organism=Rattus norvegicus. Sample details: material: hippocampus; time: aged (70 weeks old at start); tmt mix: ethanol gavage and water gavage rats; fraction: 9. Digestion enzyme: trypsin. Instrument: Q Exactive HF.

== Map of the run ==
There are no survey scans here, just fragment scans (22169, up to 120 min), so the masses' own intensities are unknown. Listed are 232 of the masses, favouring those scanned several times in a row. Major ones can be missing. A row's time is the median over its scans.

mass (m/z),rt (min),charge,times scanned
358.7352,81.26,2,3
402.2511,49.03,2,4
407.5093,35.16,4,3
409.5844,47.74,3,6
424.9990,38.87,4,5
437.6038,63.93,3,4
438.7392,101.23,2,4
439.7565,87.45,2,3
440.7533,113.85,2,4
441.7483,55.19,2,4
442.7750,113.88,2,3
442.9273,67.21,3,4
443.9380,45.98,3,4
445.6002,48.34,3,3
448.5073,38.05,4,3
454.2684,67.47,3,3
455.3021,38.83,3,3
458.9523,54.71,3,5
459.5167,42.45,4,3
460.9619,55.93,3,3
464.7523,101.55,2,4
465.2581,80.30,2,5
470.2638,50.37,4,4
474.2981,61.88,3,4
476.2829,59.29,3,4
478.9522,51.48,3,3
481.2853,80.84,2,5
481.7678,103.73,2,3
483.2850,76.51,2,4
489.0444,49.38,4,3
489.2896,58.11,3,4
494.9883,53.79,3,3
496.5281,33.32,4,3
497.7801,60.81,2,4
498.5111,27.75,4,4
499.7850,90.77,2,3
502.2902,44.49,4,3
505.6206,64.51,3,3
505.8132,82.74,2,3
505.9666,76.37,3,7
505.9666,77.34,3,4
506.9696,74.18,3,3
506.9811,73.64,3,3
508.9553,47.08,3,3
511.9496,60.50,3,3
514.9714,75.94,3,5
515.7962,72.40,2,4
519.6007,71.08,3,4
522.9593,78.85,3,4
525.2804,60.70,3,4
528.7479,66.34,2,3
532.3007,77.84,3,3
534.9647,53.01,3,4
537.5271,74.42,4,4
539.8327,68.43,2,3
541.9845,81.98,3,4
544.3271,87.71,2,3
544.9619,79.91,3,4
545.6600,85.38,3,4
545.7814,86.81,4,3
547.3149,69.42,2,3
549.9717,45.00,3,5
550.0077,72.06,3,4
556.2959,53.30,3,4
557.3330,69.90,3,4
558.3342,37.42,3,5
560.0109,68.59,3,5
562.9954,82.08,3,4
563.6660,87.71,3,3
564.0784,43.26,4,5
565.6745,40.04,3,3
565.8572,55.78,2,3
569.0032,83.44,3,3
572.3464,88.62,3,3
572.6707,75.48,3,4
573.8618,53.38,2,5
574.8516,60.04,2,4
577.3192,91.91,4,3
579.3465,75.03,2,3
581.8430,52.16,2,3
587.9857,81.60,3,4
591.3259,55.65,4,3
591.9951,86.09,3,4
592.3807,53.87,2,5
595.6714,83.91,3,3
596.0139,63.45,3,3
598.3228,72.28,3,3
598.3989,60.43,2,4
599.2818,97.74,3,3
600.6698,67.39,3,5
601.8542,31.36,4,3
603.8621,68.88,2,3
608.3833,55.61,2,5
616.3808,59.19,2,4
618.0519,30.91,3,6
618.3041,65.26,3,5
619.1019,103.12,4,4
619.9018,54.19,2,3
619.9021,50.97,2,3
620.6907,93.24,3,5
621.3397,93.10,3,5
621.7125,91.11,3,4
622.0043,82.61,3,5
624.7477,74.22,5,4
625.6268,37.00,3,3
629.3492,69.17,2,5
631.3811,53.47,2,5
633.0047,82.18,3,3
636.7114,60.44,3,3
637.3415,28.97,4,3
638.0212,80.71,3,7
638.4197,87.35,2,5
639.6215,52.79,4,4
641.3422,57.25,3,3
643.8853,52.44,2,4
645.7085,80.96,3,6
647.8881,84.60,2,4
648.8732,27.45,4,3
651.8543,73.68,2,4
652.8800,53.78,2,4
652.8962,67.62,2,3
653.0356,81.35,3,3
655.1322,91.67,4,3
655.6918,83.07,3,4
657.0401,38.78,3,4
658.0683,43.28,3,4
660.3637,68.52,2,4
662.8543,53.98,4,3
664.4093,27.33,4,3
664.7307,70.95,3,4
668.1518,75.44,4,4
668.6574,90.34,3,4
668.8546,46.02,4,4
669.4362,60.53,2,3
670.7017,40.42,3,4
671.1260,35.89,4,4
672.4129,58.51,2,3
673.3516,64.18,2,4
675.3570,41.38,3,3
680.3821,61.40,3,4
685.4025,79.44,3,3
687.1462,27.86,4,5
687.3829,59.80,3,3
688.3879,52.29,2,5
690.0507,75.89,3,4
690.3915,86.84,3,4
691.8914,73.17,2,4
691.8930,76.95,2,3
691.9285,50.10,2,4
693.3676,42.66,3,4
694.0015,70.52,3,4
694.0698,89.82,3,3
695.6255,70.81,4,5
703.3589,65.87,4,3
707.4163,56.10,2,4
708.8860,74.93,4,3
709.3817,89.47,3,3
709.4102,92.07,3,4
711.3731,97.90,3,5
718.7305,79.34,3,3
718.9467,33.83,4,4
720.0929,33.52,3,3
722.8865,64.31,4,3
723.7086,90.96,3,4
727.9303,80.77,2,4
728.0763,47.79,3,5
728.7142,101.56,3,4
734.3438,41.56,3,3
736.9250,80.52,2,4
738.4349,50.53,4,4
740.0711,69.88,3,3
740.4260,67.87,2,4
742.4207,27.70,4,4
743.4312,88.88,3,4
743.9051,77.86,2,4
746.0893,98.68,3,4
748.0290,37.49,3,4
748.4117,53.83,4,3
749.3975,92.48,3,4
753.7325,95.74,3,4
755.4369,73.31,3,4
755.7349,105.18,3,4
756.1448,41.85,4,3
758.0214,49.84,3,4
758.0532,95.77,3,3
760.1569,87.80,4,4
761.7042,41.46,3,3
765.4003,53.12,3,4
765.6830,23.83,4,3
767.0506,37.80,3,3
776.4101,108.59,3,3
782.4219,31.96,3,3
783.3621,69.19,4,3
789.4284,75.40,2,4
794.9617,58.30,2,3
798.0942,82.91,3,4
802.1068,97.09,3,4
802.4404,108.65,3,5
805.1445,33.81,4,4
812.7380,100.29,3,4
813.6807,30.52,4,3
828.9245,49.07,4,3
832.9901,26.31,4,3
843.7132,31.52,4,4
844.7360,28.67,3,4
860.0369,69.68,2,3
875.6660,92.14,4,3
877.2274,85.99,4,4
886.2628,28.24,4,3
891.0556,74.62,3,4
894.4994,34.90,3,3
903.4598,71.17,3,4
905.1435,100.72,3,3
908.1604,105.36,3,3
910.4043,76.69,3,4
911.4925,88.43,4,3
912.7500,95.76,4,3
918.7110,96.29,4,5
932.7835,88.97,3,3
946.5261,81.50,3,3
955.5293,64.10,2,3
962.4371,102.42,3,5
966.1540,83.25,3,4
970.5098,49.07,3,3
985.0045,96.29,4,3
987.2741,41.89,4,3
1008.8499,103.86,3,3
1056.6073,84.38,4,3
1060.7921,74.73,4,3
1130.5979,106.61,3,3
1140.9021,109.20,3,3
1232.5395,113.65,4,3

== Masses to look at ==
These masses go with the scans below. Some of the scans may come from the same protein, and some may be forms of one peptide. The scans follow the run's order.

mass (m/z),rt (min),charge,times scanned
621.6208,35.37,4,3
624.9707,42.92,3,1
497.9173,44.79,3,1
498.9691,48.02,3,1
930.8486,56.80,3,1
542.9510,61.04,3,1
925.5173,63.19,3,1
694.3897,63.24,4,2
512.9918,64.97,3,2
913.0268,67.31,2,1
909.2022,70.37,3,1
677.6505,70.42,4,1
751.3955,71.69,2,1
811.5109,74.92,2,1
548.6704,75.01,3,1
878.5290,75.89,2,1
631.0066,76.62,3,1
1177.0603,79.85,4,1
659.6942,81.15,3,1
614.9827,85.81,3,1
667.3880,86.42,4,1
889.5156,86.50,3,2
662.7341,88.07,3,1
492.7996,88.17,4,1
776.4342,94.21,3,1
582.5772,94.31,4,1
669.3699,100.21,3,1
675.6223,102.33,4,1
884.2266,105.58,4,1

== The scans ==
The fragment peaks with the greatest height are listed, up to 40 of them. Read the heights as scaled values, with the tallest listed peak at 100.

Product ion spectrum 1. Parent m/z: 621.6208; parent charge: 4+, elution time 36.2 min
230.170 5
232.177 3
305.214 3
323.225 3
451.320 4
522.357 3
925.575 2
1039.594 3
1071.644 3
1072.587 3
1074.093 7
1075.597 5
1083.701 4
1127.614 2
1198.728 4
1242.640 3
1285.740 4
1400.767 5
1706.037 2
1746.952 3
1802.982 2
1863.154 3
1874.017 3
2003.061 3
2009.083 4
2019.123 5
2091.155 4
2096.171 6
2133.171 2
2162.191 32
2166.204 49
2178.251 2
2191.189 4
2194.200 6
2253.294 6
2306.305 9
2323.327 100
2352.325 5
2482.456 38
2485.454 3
Peak assignments: 1400.767 is b7 | 1285.740 is b6 | 1083.701 is y4 | 1198.728 is y5 | 451.320 is y1 | 522.357 is y2 | 1746.952 is y10 | 305.214 is tag ion | 1071.644 is b4
What it could be:
* (+304.21)-K(+304.21)GYNVN(+0.98)DEK(+304.21)AK(+304.21) (very likely, 85%)

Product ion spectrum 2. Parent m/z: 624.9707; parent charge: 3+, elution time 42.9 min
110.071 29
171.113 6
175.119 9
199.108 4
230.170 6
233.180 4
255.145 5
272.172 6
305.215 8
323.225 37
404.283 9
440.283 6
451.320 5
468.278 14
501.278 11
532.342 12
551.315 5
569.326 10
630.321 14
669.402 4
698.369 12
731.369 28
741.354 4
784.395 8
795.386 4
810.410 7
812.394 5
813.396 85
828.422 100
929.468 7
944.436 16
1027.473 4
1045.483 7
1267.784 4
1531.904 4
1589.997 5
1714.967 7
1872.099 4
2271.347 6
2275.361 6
Peak assignments: 828.422 is y7 | 813.396 is b4 | 731.369 is y6 | 944.436 is b5 | 468.278 is b1 | 630.321 is y5 | 698.369 is b3 | 501.278 is y4 | 569.326 is b2 | 175.119 is y1 | 305.215 is tag ion | 929.468 is y8 | 1045.483 is b6 | 810.410 is y7-H2O | 272.172 is y2 | 171.113 is internal-TP-CO | 440.283 is a1 | 551.315 is b2-H2O | 255.145 is y2-NH3 | 199.108 is internal-TP | 1027.473 is b6-H2O | 795.386 is b4-H2O
What it could be:
* (+304.21)-YTEDMTPTEQTPR (near certain, 99%)

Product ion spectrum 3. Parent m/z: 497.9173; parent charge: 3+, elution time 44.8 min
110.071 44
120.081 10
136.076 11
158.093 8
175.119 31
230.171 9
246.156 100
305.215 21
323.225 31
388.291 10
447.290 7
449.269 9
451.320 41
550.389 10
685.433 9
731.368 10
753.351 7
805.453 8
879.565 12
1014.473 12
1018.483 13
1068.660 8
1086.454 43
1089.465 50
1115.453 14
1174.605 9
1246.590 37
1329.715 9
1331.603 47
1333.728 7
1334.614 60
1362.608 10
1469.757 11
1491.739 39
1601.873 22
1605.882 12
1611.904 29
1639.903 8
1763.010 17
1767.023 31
Peak assignments: 246.156 is y2 | 1491.739 is precursor | 1246.590 is b9 | 175.119 is y1 | 305.215 is tag ion | 136.076 is imm Y | 158.093 is y1-NH3 | 753.351 is y7 | 447.290 is b2
What it could be:
* (+304.21)-AAYEAELGDAR with a sodium ion in place of a proton (+21.982 Da) (unlocalised) (long shot, 30%)

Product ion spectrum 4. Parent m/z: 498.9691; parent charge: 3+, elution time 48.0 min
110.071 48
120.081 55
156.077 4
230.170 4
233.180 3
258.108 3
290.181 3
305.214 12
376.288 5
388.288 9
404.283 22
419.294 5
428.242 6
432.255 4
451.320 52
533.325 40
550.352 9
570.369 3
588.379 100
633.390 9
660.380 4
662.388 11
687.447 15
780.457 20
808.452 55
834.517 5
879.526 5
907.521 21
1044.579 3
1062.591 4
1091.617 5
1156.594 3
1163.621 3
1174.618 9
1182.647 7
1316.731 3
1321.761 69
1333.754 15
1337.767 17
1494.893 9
Peak assignments: 588.379 is y2 | 808.452 is b4 | 120.081 is imm F | 451.320 is y1 | 110.071 is imm H | 533.325 is b2 | 404.283 is b1 | 907.521 is b5 | 780.457 is a4 | 687.447 is y3 | 305.214 is tag ion | 1494.893 is precursor | 633.390 is a3 | 879.526 is a5 | 1091.617 is y6 | 834.517 is y4 | 376.288 is a1 | 258.108 is internal-EQ | 570.369 is y2-H2O | 1044.579 is b6
What it could be:
* (+304.21)-VEQFVHK(+304.21) (near certain, 99%)

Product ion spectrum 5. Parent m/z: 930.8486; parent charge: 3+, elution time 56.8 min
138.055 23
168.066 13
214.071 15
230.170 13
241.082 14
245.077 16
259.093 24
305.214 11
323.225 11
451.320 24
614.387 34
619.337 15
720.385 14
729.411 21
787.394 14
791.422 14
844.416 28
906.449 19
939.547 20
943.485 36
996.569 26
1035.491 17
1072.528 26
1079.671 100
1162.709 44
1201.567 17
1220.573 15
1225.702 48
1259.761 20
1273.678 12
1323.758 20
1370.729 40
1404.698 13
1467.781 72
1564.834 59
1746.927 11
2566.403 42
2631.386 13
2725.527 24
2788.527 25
Peak assignments: 1079.671 is b4 | 1467.781 is y11 | 1564.834 is y12 | 1162.709 is b5-CH4SO | 1370.729 is y10 | 614.387 is y2 | 996.569 is y6 | 451.320 is y1 | 729.411 is y3 | 1323.758 is b6 | 1259.761 is b6-CH4SO | 939.547 is y5 | 1273.678 is y9 | 305.214 is tag ion
What it could be:
* (+304.21)-VK(+304.21)QDM(+15.99)PPPGGYGPIDYK(+304.21) (near certain, 99%)

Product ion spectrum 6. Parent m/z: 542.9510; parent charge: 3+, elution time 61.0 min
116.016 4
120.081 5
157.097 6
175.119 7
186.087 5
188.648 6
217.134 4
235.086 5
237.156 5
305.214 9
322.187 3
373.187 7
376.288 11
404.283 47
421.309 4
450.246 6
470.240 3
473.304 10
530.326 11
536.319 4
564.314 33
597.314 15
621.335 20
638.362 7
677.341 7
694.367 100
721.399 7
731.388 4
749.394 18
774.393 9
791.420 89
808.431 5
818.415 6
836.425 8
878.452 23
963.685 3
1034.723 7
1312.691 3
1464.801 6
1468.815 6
Peak assignments: 694.367 is y5 | 791.420 is y6 | 404.283 is b1 | 564.314 is b2 | 878.452 is y7 | 621.335 is b3 | 749.394 is b4 | 597.314 is y4 | 376.288 is a1 | 774.393 is y6-NH3 | 305.214 is tag ion | 836.425 is b5 | 175.119 is y1 | 721.399 is a4 | 373.187 is internal-PFQ | 677.341 is y5-NH3 | 450.246 is y3 | 818.415 is b5-H2O | 808.431 is a5 | 186.087 is internal-GQ | 120.081 is imm F | 536.319 is a2 | 731.388 is b4-H2O | 470.240 is internal-PPFQ | 322.187 is y2
What it could be:
* (+304.21)-VC(+57.02)GQSPPFQFR (near certain, 99%)

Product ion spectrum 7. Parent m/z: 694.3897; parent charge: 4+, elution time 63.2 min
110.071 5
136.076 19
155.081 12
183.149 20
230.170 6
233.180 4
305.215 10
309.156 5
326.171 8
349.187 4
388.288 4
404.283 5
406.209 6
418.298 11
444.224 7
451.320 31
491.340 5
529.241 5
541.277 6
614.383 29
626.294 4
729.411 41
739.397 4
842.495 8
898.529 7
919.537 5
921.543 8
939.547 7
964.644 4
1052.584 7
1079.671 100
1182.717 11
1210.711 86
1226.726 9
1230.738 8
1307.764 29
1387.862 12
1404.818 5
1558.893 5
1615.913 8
Relative to scan 5, the neutral mass is about 15.99 Da lighter. Shared peaks include scan 5's b4, y1, y2, y3 and y5. Shifted by that mass: scan 5's b6 to 1307.764.
Peak assignments: 1079.671 is b4 | 1210.711 is b5 | 729.411 is y3 | 451.320 is y1 | 1307.764 is b6 | 614.383 is y2 | 136.076 is imm Y | 155.081 is internal-PG | 1182.717 is a5 | 305.215 is tag ion | 842.495 is y4 | 1615.913 is b10 | 921.543 is y5-H2O | 326.171 is internal-PID | 939.547 is y5 | 406.209 is internal-PPPGG | 404.283 is b1 | 1404.818 is b7 | 529.241 is internal-PPGGYG | 1558.893 is b9 | 309.156 is internal-PPGG | 964.644 is b3 | 349.187 is internal-PPPG
What it could be:
* (+304.21)-VK(+304.21)QDMPPPGGYGPIDYK(+304.21) (near certain, 99%)

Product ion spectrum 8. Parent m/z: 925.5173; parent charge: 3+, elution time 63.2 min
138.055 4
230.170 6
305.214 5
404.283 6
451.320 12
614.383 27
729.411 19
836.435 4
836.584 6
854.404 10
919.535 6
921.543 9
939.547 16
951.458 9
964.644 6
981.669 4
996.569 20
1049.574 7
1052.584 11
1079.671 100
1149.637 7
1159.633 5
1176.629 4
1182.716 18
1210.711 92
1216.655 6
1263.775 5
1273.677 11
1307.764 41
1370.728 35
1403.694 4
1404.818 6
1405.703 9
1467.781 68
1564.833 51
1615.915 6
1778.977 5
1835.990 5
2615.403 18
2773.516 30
Same neutral mass as scan 7, in a different charge state and at about the same time. Recurring here: that scan's b5, b6, b7, b10, y1, y2, y3 and y5.
Peak assignments: 1079.671 is b4 | 1210.711 is b5 | 1467.781 is y11 | 1564.833 is y12 | 1307.764 is b6 | 1370.728 is y10 | 614.383 is y2 | 996.569 is y6 | 729.411 is y3 | 1182.716 is a5 | 939.547 is y5 | 451.320 is y1 | 1273.677 is y9 | 921.543 is y5-H2O | 404.283 is b1 | 1615.915 is b10 | 836.584 is b2 | 1404.818 is b7 | 964.644 is b3 | 1216.655 is y8 | 1159.633 is y7 | 1835.990 is b12 | 305.214 is tag ion | 1778.977 is b11
What it could be:
* (+304.21)-VK(+304.21)QDMPPPGGYGPIDYK(+304.21) (near certain, 99%)

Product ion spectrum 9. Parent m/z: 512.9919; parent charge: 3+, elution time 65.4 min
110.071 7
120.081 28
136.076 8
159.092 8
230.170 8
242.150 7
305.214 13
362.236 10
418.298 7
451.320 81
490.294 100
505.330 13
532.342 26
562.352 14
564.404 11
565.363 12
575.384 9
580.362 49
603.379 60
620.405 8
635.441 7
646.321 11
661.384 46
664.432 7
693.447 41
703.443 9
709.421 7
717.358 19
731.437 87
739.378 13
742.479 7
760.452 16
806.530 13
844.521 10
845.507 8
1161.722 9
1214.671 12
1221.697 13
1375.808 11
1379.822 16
Peak assignments: 490.294 is b2 | 731.437 is b4 | 451.320 is y1 | 603.379 is b3 | 580.362 is y2 | 693.447 is y3 | 562.352 is y2-H2O | 806.530 is y4 | 305.214 is tag ion | 844.521 is b5 | 362.236 is b1 | 703.443 is a4 | 575.384 is a3 | 242.150 is internal-QL
What it could be:
* (+304.21)-GQLQILEK(+304.21) (near certain, 99%)

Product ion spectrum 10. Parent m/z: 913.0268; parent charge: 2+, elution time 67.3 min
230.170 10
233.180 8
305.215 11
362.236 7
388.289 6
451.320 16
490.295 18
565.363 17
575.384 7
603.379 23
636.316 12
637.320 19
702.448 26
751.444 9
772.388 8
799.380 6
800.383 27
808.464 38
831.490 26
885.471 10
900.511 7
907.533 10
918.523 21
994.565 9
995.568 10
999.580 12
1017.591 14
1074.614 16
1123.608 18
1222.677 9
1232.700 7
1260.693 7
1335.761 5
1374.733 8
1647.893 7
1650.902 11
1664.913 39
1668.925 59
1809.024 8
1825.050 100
Peak assignments: 1825.050 is precursor | 808.464 is y4 | 702.448 is b4 | 831.490 is b5 | 603.379 is b3 | 918.523 is b6 | 1123.608 is y7 | 490.295 is b2 | 565.363 is y2 | 451.320 is y1 | 1074.614 is b8 | 1017.591 is b7 | 999.580 is b7-H2O | 305.215 is tag ion | 995.568 is y6 iso1 | 907.533 is y5 | 1222.677 is y8 | 751.444 is y3 | 994.565 is y6 | 1374.733 is b10 | 362.236 is b1 | 900.511 is b6-H2O | 1260.693 is b9 | 1232.700 is a9 | 575.384 is a3 | 1335.761 is y9
What it could be:
* (+304.21)-GQLVESVGWNK(+304.21) (near certain, 99%)

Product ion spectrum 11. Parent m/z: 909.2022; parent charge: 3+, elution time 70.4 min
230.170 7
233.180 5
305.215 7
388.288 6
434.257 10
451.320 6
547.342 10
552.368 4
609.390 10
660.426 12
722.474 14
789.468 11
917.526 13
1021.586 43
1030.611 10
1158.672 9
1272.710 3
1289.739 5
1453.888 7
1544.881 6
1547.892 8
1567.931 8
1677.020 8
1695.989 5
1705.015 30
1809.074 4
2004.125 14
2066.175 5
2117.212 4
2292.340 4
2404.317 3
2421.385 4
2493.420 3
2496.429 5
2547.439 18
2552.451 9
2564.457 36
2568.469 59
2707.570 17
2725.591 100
Peak assignments: 2725.591 is precursor | 1021.586 is y7 | 1705.015 is b9 | 2004.125 is b12 | 722.474 is y4 | 917.526 is b5 | 660.426 is b3 | 789.468 is b4 | 547.342 is b2 | 434.257 is b1 | 609.390 is y3 | 1030.611 is b6 | 1158.672 is b7 | 1567.931 is y9 | 1677.020 is a9 | 305.215 is tag ion | 1453.888 is y8 | 451.320 is y1 | 1695.989 is y10 | 2066.175 is y13 | 1809.074 is y11 | 552.368 is y2 | 2292.340 is y15 | 2117.212 is b13 | 1272.710 is b8
What it could be:
* (+304.21)-ELIEQLQNK(+304.21)PSDLGTK(+304.21) (near certain, 99%)

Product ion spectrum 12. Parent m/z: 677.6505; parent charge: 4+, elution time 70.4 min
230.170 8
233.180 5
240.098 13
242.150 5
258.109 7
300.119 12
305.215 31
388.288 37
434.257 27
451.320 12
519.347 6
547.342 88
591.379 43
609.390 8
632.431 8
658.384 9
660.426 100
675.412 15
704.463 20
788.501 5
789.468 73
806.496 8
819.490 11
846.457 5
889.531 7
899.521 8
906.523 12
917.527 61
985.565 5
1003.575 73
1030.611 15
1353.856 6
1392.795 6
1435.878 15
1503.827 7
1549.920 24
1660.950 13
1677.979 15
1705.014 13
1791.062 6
Relative to scan 11, the neutral mass is about 18.01 Da lighter. Recurring here: scan 11's b1, b2, b3, b4, b5, b6, b9 and y1. Shifted by that mass: scan 11's y3 to 591.379, y4 to 704.463, y7 to 1003.575, y8 to 1435.878, y9 to 1549.920.
Peak assignments: 660.426 is b3 | 547.342 is b2 | 789.468 is b4 | 1003.575 is y7 | 917.527 is b5 | 591.379 is y3 | 305.215 is tag ion | 434.257 is b1 | 1549.920 is y9 | 704.463 is y4 | 1435.878 is y8 | 1677.979 is y10 | 1030.611 is b6 | 675.412 is internal-QNK(+304.21) | 1660.950 is y10-NH3 | 1705.014 is b9 | 240.098 is internal-EQ-H2O | 906.523 is y6 | 451.320 is y1 | 300.119 is internal-PSD | 819.490 is y5 | 632.431 is a3 | 899.521 is b5-H2O | 258.109 is internal-EQ | 889.531 is a5 | 1791.062 is y11 | 519.347 is a2 | 788.501 is internal-LQNK(+304.21) | 242.150 is internal-QL | 985.565 is y7-H2O
What it could be:
* (+304.21)-ELIEQLQNK(+304.21)PSDLGT(-18.01)K(+304.21) (very likely, 85%)

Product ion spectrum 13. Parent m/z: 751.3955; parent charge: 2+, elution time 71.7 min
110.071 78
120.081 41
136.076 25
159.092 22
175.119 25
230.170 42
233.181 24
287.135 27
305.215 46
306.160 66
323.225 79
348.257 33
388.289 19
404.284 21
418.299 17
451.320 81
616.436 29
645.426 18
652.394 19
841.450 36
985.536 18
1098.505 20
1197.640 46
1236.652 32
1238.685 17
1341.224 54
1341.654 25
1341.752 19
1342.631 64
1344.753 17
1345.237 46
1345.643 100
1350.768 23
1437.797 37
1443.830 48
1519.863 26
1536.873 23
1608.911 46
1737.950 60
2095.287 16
Peak assignments: 306.160 is y2 | 305.215 is tag ion | 136.076 is imm Y | 175.119 is y1 | 404.284 is b1 | 1098.505 is y9 | 645.426 is b4
What it could be:
* (+304.21)-VGLAIC(+57.02)YDMR (very likely, 90%)

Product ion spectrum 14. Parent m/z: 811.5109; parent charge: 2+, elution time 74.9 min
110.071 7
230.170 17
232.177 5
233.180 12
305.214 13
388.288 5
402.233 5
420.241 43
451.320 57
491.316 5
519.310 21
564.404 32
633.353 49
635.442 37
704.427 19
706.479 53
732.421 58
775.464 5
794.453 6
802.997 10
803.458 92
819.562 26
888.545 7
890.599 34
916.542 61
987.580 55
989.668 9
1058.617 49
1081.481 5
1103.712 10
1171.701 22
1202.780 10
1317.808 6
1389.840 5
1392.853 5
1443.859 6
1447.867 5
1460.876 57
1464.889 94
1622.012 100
Peak assignments: 1622.012 is precursor | 803.458 is b5 | 916.542 is b6 | 732.421 is b4 | 451.320 is y1 | 987.580 is b7 | 706.479 is y4 | 1058.617 is b8 | 633.353 is b3 | 420.241 is b1 | 635.442 is y3 | 890.599 is y6 | 564.404 is y2 | 819.562 is y5 | 1171.701 is b9 | 519.310 is b2 | 704.427 is a4 | 305.214 is tag ion | 1103.712 is y8 | 1202.780 is y9 | 802.997 is precursor-NH3^2+ | 989.668 is y7 | 888.545 is a6 | 775.464 is a5 | 491.316 is a2
What it could be:
* (+304.21)-DVNVAIAAIK(+304.21) (near certain, 99%)

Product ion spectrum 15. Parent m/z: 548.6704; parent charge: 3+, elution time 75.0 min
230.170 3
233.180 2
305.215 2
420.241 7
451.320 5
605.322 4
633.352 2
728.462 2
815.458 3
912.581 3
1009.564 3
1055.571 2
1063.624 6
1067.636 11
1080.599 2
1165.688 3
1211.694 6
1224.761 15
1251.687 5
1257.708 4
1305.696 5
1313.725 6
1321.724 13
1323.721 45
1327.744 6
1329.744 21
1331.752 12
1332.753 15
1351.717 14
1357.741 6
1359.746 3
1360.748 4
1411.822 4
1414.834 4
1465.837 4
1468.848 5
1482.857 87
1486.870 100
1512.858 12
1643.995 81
Peak assignments: none
What it could be: not identified

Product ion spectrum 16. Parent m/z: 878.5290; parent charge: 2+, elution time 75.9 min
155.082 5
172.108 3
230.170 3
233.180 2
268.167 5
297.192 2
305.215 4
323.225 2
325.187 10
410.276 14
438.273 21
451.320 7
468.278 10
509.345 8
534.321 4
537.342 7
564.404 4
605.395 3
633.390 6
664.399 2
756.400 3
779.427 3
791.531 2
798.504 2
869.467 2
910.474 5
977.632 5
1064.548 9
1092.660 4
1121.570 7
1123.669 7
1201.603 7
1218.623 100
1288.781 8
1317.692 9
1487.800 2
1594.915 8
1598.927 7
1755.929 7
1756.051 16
Peak assignments: 1756.051 is precursor | 1123.669 is y7 | 451.320 is y1 | 633.390 is b3 | 534.321 is b2 | 305.215 is tag ion | 605.395 is a3 | 798.504 is y4
What it could be:
* (+304.21)-TQVPEVFLSK(+304.21) (very likely, 90%)

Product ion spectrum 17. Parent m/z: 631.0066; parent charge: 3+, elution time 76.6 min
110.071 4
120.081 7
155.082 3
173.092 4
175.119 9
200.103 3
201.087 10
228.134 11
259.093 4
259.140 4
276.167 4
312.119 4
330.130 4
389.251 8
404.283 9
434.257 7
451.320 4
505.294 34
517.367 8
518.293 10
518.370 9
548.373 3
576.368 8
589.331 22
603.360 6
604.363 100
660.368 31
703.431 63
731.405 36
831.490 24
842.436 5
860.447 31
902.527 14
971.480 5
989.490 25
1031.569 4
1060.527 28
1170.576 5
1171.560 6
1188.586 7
Peak assignments: 604.363 is b3 | 703.431 is b4 | 731.405 is y7 | 505.294 is b2 | 860.447 is y8 | 660.368 is y6 | 1060.527 is y10 | 989.490 is y9 | 831.490 is b5 | 589.331 is y5 | 902.527 is b6 | 228.134 is internal-VQ | 201.087 is internal-AE | 518.293 is y4 | 175.119 is y1 | 576.368 is a3 | 389.251 is y3 | 434.257 is b1 | 1188.586 is y11 | 1171.560 is y11-NH3 | 1170.576 is y11-H2O | 971.480 is y9-H2O | 842.436 is y8-H2O | 312.119 is internal-AEE-H2O | 276.167 is y2 | 330.130 is internal-AEE | 259.093 is internal-EE | 1031.569 is b7 | 259.140 is y2-NH3 | 173.092 is internal-AE-CO | 200.103 is internal-QA
What it could be:
* (+304.21)-EAVVQAEEAAAEITR (near certain, 99%)

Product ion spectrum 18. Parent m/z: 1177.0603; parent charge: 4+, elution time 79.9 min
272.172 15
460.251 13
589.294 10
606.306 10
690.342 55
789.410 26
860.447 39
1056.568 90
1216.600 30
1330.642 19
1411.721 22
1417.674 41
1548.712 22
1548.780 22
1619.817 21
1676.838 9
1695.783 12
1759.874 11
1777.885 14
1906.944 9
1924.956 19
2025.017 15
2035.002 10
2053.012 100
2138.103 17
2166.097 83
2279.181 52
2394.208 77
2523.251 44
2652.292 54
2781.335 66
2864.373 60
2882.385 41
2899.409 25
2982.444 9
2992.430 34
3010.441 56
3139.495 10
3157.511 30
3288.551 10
Peak assignments: 2053.012 is b13 | 1056.568 is y10 | 2166.097 is b14 | 2394.208 is b16 | 2781.335 is b19 | 2864.373 is b20-H2O | 3010.441 is b21 | 690.342 is y6 | 2652.292 is b18 | 2279.181 is b15 | 2523.251 is b17 | 1417.674 is y13 | 2882.385 is b20 | 860.447 is y8 | 2992.430 is b21-H2O | 1216.600 is y11 | 3157.511 is b22 | 789.410 is y7 | 1411.721 is b7 | 1548.780 is b8 | 1548.712 is y14 | 1619.817 is b9 | 1924.956 is b12 | 1330.642 is y12 | 2138.103 is a14 | 272.172 is y2 | 2025.017 is a13 | 1777.885 is b11 | 460.251 is y4 | 1695.783 is y15 | 1759.874 is b11-H2O | 3139.495 is b22-H2O | 3288.551 is b23 | 606.306 is b3 | 589.294 is y5 | 2035.002 is b13-H2O | 1906.944 is b12-H2O | 2982.444 is a21 | 1676.838 is b10
What it could be:
* (+304.21)-EGDK(+304.21)EEDHAGTFQIIDEEETQFMSNC(+57.02)PVAVTESTPR (near certain, 99%)

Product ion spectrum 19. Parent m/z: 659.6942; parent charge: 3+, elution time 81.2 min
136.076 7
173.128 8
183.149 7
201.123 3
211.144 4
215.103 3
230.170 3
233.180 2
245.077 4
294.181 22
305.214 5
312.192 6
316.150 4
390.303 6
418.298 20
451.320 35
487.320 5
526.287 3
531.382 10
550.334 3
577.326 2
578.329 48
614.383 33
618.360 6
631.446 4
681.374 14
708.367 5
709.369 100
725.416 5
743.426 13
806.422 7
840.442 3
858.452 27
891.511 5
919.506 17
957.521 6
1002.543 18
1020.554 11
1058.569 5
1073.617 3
Peak assignments: 709.369 is b3 | 578.329 is b2 | 451.320 is y1 | 614.383 is y2 | 858.452 is y4 | 294.181 is internal-PLT-H2O | 418.298 is b1 | 1002.543 is b6-H2O | 919.506 is b5 | 681.374 is a3 | 743.426 is y3 | 1020.554 is b6 | 173.128 is internal-TV-CO | 183.149 is internal-PL-CO | 136.076 is imm Y | 806.422 is b4 | 312.192 is internal-PLT | 957.521 is y5 | 390.303 is a1 | 305.214 is tag ion | 725.416 is y3-H2O | 1058.569 is y6 | 891.511 is a5 | 245.077 is internal-DE | 211.144 is internal-PL | 316.150 is internal-TVD | 201.123 is internal-TV | 550.334 is a2 | 526.287 is internal-PLTVD | 840.442 is y4-H2O | 215.103 is internal-VD | 577.326 is y7-H2O^2+
What it could be:
* (+304.21)-IC(+57.02)MPLTVDEYK(+304.21) (near certain, 99%)

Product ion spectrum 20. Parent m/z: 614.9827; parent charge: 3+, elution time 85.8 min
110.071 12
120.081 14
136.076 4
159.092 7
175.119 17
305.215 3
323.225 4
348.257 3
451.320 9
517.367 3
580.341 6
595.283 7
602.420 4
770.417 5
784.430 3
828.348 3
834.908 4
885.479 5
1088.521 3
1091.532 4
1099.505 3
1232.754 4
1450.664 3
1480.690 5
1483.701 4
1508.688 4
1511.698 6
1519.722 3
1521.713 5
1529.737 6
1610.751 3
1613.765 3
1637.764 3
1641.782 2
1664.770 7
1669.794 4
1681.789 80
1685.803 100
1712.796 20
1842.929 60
Peak assignments: 1842.929 is precursor | 175.119 is y1 | 120.081 is imm F | 595.283 is y5 | 580.341 is b3 | 885.479 is b6 | 136.076 is imm Y | 305.215 is tag ion | 1099.505 is y10-NH3 | 348.257 is a1 | 784.430 is b5 | 828.348 is y7-NH3 | 1450.664 is y13-NH3
What it could be:
* (+304.21)-AGFFGTIVEYGAER, carrying a sodium ion in place of a proton (+21.982 Da) at an undetermined site (toss-up, 40%)

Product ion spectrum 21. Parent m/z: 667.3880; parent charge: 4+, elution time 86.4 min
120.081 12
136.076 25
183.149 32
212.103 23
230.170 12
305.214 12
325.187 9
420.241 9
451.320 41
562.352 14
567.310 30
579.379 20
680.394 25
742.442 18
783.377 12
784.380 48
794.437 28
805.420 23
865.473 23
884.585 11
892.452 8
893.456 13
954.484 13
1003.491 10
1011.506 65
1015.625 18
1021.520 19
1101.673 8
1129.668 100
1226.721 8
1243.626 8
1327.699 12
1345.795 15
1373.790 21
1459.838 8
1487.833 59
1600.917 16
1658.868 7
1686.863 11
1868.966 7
Peak assignments: 1129.668 is b4 | 1487.833 is b7 | 451.320 is y1 | 136.076 is imm Y | 212.103 is internal-NP | 1373.790 is b6 | 579.379 is y2 | 742.442 is y3 | 1015.625 is b3 | 1600.917 is b8 | 1345.795 is a6 | 562.352 is y2-NH3 | 305.214 is tag ion | 120.081 is imm F | 884.585 is b2 | 325.187 is internal-NLP | 1226.721 is b5 | 1459.838 is a7 | 1101.673 is a4
What it could be:
* (+304.21)-K(+304.21)FMNPFNLPNLYQK(+304.21) (near certain, 99%)

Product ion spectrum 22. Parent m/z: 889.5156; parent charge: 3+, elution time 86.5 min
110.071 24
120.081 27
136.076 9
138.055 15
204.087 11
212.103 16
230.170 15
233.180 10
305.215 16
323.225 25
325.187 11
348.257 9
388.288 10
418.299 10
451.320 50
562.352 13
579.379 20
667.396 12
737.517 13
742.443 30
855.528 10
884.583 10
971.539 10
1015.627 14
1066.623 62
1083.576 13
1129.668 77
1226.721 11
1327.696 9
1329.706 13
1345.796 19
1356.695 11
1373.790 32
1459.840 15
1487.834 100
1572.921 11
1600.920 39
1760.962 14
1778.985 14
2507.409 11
The same neutral mass as scan 21, in a different charge state and at about the same time. The peaks in common include scan 21's b4, b5, b6, b7, b8, y1, y2 and y3.
Peak assignments: 1487.834 is b7 | 1129.668 is b4 | 1066.623 is y6 | 451.320 is y1 | 1600.920 is b8 | 1373.790 is b6 | 742.443 is y3 | 120.081 is imm F | 579.379 is y2 | 1345.796 is a6 | 305.215 is tag ion | 212.103 is internal-NP | 1459.840 is a7 | 1015.627 is b3 | 737.517 is b1 | 562.352 is y2-NH3 | 1572.921 is a8 | 1226.721 is b5 | 325.187 is internal-NLP | 855.528 is y4 | 884.583 is b2 | 136.076 is imm Y
What it could be:
* (+304.21)-K(+304.21)FMNPFNLPNLYQK(+304.21) (near certain, 99%)

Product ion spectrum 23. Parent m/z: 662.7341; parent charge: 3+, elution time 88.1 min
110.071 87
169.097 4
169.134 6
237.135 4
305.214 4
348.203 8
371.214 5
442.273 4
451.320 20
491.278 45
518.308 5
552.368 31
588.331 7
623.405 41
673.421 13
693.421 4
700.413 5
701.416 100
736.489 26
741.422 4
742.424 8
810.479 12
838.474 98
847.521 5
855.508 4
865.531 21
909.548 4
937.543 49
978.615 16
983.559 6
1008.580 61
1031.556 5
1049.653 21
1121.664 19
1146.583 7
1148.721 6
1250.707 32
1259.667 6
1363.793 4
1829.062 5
Peak assignments: 701.416 is b4 | 838.474 is b5 | 110.071 is imm H | 1008.580 is b7 | 937.543 is b6 | 491.278 is b2 | 623.405 is y3 | 1250.707 is b9 | 552.368 is y2 | 736.489 is y4 | 1049.653 is y7 | 865.531 is y5 | 451.320 is y1 | 1121.664 is b8 | 978.615 is y6 | 673.421 is a4 | 810.479 is a5 | 348.203 is internal-PLH | 588.331 is b3 | 1148.721 is y8 | 518.308 is internal-PLHVA | 847.521 is y5-H2O | 237.135 is internal-HV | 305.214 is tag ion | 1363.793 is b10 | 909.548 is a6
What it could be:
* (+304.21)-ADPLHVALEIATK(+304.21) (near certain, 99%)

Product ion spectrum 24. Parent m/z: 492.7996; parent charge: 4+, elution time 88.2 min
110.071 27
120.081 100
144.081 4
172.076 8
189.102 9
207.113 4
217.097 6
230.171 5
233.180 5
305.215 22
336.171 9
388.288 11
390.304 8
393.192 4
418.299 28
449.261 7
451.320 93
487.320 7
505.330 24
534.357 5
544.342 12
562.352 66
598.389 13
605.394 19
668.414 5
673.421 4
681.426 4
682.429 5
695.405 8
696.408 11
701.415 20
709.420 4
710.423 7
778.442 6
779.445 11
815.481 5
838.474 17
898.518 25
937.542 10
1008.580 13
Compared with scan 23, the neutral mass is about 18.01 Da lighter. The peaks in common include scan 23's b4, b5, b6, b7 and y1. Moved by the same mass: scan 23's y2 to 534.357, y3 to 605.394.
Peak assignments: 451.320 is y1 | 110.071 is imm H | 305.215 is tag ion | 701.415 is b4 | 605.394 is y3 | 838.474 is b5 | 1008.580 is b7 | 937.542 is b6 | 534.357 is y2 | 673.421 is a4
What it could be:
* (+304.21)-ADPLHVALEIAT(-18.01)K(+304.21) (very likely, 90%)

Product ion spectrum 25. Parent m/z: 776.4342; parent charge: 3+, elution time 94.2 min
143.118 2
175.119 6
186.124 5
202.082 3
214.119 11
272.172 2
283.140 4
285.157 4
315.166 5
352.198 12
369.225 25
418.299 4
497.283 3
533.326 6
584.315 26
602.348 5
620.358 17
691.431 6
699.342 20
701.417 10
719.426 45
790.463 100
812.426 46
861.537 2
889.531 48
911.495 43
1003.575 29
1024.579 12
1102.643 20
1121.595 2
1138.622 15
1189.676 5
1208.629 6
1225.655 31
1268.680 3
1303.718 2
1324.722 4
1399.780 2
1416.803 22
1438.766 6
Peak assignments: 790.463 is b5 | 889.531 is b6 | 812.426 is y7 | 719.426 is b4 | 911.495 is y8 | 1225.655 is y11 | 1003.575 is b7 | 584.315 is y5 | 369.225 is y3 | 1416.803 is b11 | 699.342 is y6 | 1102.643 is b8 | 620.358 is b3 | 1138.622 is y10 | 1024.579 is y9 | 352.198 is y3-NH3 | 214.119 is internal-VN | 701.417 is b4-H2O | 691.431 is a4 | 533.326 is b2 | 175.119 is y1 | 1208.629 is y11-NH3 | 1438.766 is y13 | 186.124 is internal-VN-CO | 1189.676 is b9 | 602.348 is b3-H2O | 315.166 is internal-SNL | 1324.722 is y12 | 285.157 is internal-AVN | 418.299 is b1 | 497.283 is y4 | 202.082 is internal-SN | 1121.595 is y10-NH3 | 272.172 is y2 | 1399.780 is b11-NH3 | 1303.718 is b10 | 861.537 is a6
What it could be:
* (+304.21)-IDSVAVNVSNLVLDSQPPR (near certain, 99%)

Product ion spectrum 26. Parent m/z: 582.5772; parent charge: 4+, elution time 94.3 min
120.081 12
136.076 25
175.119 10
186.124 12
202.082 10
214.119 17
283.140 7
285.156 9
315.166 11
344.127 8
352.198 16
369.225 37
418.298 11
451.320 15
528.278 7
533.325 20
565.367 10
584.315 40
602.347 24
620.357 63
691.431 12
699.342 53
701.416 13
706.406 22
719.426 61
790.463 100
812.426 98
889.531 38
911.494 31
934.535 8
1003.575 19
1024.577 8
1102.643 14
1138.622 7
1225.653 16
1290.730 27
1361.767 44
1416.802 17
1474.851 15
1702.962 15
Same neutral mass as scan 25, in a different charge state and at about the same time. Shared peaks include that scan's y3, y5, y6, y7, y8, y9, y10 and y11.
Peak assignments: 790.463 is b5 | 812.426 is y7 | 620.357 is b3 | 719.426 is b4 | 699.342 is y6 | 584.315 is y5 | 889.531 is b6 | 369.225 is y3 | 911.494 is y8 | 602.347 is b3-H2O | 533.325 is b2 | 1003.575 is b7 | 214.119 is internal-VN | 1416.802 is b11 | 1225.653 is y11 | 352.198 is y3-NH3 | 1102.643 is b8 | 701.416 is b4-H2O | 186.124 is internal-VN-CO | 691.431 is a4 | 418.298 is b1 | 315.166 is internal-SNL | 175.119 is y1 | 202.082 is internal-SN | 285.156 is internal-AVN | 1024.577 is y9 | 1138.622 is y10
What it could be:
* (+304.21)-IDSVAVNVSNLVLDSQPPR (near certain, 99%)

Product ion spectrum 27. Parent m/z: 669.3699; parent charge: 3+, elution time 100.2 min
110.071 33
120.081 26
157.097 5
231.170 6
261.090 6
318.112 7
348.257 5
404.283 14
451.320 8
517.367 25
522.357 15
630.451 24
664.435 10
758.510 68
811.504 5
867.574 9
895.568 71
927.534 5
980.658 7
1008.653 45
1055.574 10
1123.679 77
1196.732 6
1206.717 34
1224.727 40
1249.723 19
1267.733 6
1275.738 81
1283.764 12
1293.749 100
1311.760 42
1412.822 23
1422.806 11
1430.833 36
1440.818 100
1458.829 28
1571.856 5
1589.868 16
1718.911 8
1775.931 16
Peak assignments: 1440.818 is b10-H2O | 1293.749 is b9-H2O | 1123.679 is b7 | 895.568 is b5 | 758.510 is b4 | 1008.653 is b6 | 1311.760 is b9 | 1224.727 is b8 | 1430.833 is a10 | 1206.717 is b8-H2O | 110.071 is imm H | 1458.829 is b10 | 120.081 is imm F | 517.367 is b2 | 630.451 is b3 | 1775.931 is b13 | 1589.868 is b11 | 404.283 is b1 | 1283.764 is a9 | 867.574 is a5 | 1718.911 is b12 | 318.112 is internal-MEG | 980.658 is a6 | 261.090 is internal-ME | 1196.732 is a8 | 231.170 is y2 | 157.097 is internal-GV | 1571.856 is b11-H2O
What it could be:
* (+304.21)-VLIQHLDTSFMEGVL (near certain, 99%)

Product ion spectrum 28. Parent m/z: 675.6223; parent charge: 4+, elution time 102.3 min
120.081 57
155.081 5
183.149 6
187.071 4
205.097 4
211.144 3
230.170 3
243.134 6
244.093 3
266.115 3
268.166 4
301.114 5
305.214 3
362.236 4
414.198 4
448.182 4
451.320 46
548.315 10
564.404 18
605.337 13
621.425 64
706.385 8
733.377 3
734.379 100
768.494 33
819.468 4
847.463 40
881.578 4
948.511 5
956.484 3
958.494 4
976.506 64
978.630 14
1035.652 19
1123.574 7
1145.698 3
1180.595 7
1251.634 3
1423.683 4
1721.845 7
Peak assignments: 734.379 is b4 | 976.506 is b6 | 621.425 is y3 | 120.081 is imm F | 451.320 is y1 | 847.463 is b5 | 768.494 is y4 | 1035.652 is y7 | 564.404 is y2 | 978.630 is y6 | 605.337 is b3 | 548.315 is b2 | 706.385 is a4 | 1123.574 is b7 | 1721.845 is b14 | 1180.595 is b8 | 243.134 is internal-EL | 183.149 is internal-PL-CO | 155.081 is internal-GP | 948.511 is a6 | 301.114 is internal-GAGD | 819.468 is a5 | 881.578 is y5 | 205.097 is internal-FG | 958.494 is b6-H2O | 1423.683 is b11 | 187.071 is internal-GE | 414.198 is internal-GDLQ | 362.236 is b1 | 268.166 is internal-GPL | 1251.634 is b9 | 244.093 is internal-AGD | 305.214 is tag ion | 211.144 is internal-PL
What it could be:
* (+304.21)-GWGELEFGAGDLQGPLFGLK(+304.21) (near certain, 99%)

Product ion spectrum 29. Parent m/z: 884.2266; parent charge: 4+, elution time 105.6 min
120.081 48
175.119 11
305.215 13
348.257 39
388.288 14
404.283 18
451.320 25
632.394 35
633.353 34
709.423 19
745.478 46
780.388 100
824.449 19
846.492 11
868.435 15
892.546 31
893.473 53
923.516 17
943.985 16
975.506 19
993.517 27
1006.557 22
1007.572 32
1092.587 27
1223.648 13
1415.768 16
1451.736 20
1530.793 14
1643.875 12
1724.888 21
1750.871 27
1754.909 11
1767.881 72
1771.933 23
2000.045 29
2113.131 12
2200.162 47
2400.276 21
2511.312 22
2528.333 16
Peak assignments: 780.388 is b4 | 893.473 is b5 | 120.081 is imm F | 2200.162 is y16 | 633.353 is b3 | 2000.045 is y14 | 1771.933 is y12 | 2511.312 is y19-NH3 | 1006.557 is b6 | 2400.276 is y18 | 404.283 is b1 | 1415.768 is y9 | 2528.333 is y19 | 943.985 is y13^2+ | 868.435 is y7 | 1530.793 is y10 | 305.215 is tag ion | 2113.131 is y15 | 1643.875 is y11 | 175.119 is y1 | 1754.909 is y12-NH3
What it could be:
* (+304.21)-VDNM(+15.99)IIQSISLLDQLDK(+304.21)DINTFSMR (near certain, 99%)

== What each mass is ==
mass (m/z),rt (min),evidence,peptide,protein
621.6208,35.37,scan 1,(+304.21)-K(+304.21)GYNVN(+0.98)DEK(+304.21)AK(+304.21),Basp1
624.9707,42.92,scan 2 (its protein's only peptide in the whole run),(+304.21)-YTEDMTPTEQTPR,Prickle2 (rests on one peptide)
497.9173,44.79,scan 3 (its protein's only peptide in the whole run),"(+304.21)-AAYEAELGDAR and a sodium ion in place of a proton (+21.982 Da), position not fixed by the fragments (only a guess)","Lmna, if the peptide is right (rests on one peptide)"
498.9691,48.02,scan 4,(+304.21)-VEQFVHK(+304.21),Pitpnc1
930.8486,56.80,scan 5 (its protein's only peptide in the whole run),(+304.21)-VK(+304.21)QDM(+15.99)PPPGGYGPIDYK(+304.21),Yjefn3 (rests on one peptide)
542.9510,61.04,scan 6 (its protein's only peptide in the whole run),(+304.21)-VC(+57.02)GQSPPFQFR,Calcoco1 (rests on one peptide)
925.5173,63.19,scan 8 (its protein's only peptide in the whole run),(+304.21)-VK(+304.21)QDMPPPGGYGPIDYK(+304.21),Yjefn3 (rests on one peptide)
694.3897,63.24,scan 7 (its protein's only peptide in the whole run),(+304.21)-VK(+304.21)QDMPPPGGYGPIDYK(+304.21),Yjefn3 (rests on one peptide)
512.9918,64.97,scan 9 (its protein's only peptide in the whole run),(+304.21)-GQLQILEK(+304.21),Rmdn2 (rests on one peptide)
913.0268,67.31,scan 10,(+304.21)-GQLVESVGWNK(+304.21),Vps18
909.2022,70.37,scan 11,(+304.21)-ELIEQLQNK(+304.21)PSDLGTK(+304.21),Stip1
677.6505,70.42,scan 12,(+304.21)-ELIEQLQNK(+304.21)PSDLGT(-18.01)K(+304.21),Stip1
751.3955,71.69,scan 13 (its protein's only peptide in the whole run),(+304.21)-VGLAIC(+57.02)YDMR,Nit1 (rests on one peptide)
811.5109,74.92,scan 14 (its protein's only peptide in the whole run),(+304.21)-DVNVAIAAIK(+304.21),Tuba8 (rests on one peptide)
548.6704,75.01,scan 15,not assigned,-
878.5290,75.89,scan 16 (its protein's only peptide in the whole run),(+304.21)-TQVPEVFLSK(+304.21),Gc (rests on one peptide)
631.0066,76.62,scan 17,(+304.21)-EAVVQAEEAAAEITR,Nop56
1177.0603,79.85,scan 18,(+304.21)-EGDK(+304.21)EEDHAGTFQIIDEEETQFMSNC(+57.02)PVAVTESTPR,Spon1
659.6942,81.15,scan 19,(+304.21)-IC(+57.02)MPLTVDEYK(+304.21),Pitpnc1
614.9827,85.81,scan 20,(+304.21)-AGFFGTIVEYGAER + a sodium ion in place of a proton (+21.982 Da) (site open) (only a guess),"Dnajc11, if the peptide is right"
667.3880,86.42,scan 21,(+304.21)-K(+304.21)FMNPFNLPNLYQK(+304.21),Stip1
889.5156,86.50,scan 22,(+304.21)-K(+304.21)FMNPFNLPNLYQK(+304.21),Stip1
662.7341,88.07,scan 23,(+304.21)-ADPLHVALEIATK(+304.21),Arhgap39
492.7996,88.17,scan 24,(+304.21)-ADPLHVALEIAT(-18.01)K(+304.21),Arhgap39
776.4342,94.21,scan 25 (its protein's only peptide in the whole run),(+304.21)-IDSVAVNVSNLVLDSQPPR,Otud6b (rests on one peptide)
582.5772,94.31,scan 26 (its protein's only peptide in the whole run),(+304.21)-IDSVAVNVSNLVLDSQPPR,Otud6b (rests on one peptide)
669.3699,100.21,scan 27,(+304.21)-VLIQHLDTSFMEGVL,Arhgap39
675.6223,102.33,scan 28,(+304.21)-GWGELEFGAGDLQGPLFGLK(+304.21),Dnajc11
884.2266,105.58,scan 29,(+304.21)-VDNM(+15.99)IIQSISLLDQLDK(+304.21)DINTFSMR,Nop56

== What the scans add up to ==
- Scans 4 and 19: 2 peptides of Phosphatidylinositol transfer protein, cytoplasmic 1 (Pitpnc1, A0A8I6A182). These scans cover residues 8-18 and 200-206 of its 332 residues.
- Scans 11, 12, 21 and 22: 2 peptides of Stress-induced-phosphoprotein 1 (Stip1, O35814). These scans cover residues 123-136 and 154-169 of its 543 residues.
- Scans 17 and 29: 2 peptides of Nucleolar protein 56 (Nop56, F7FCF9). These scans cover residues 164-188 and 423-437 of its 588 residues.
- Scans 23, 24 and 27: 2 peptides of Rho GTPase-activating protein 39 (Arhgap39, A0A8I5Y0P2). These scans cover residues 756-768 and 1064-1078 of its 1078 residues.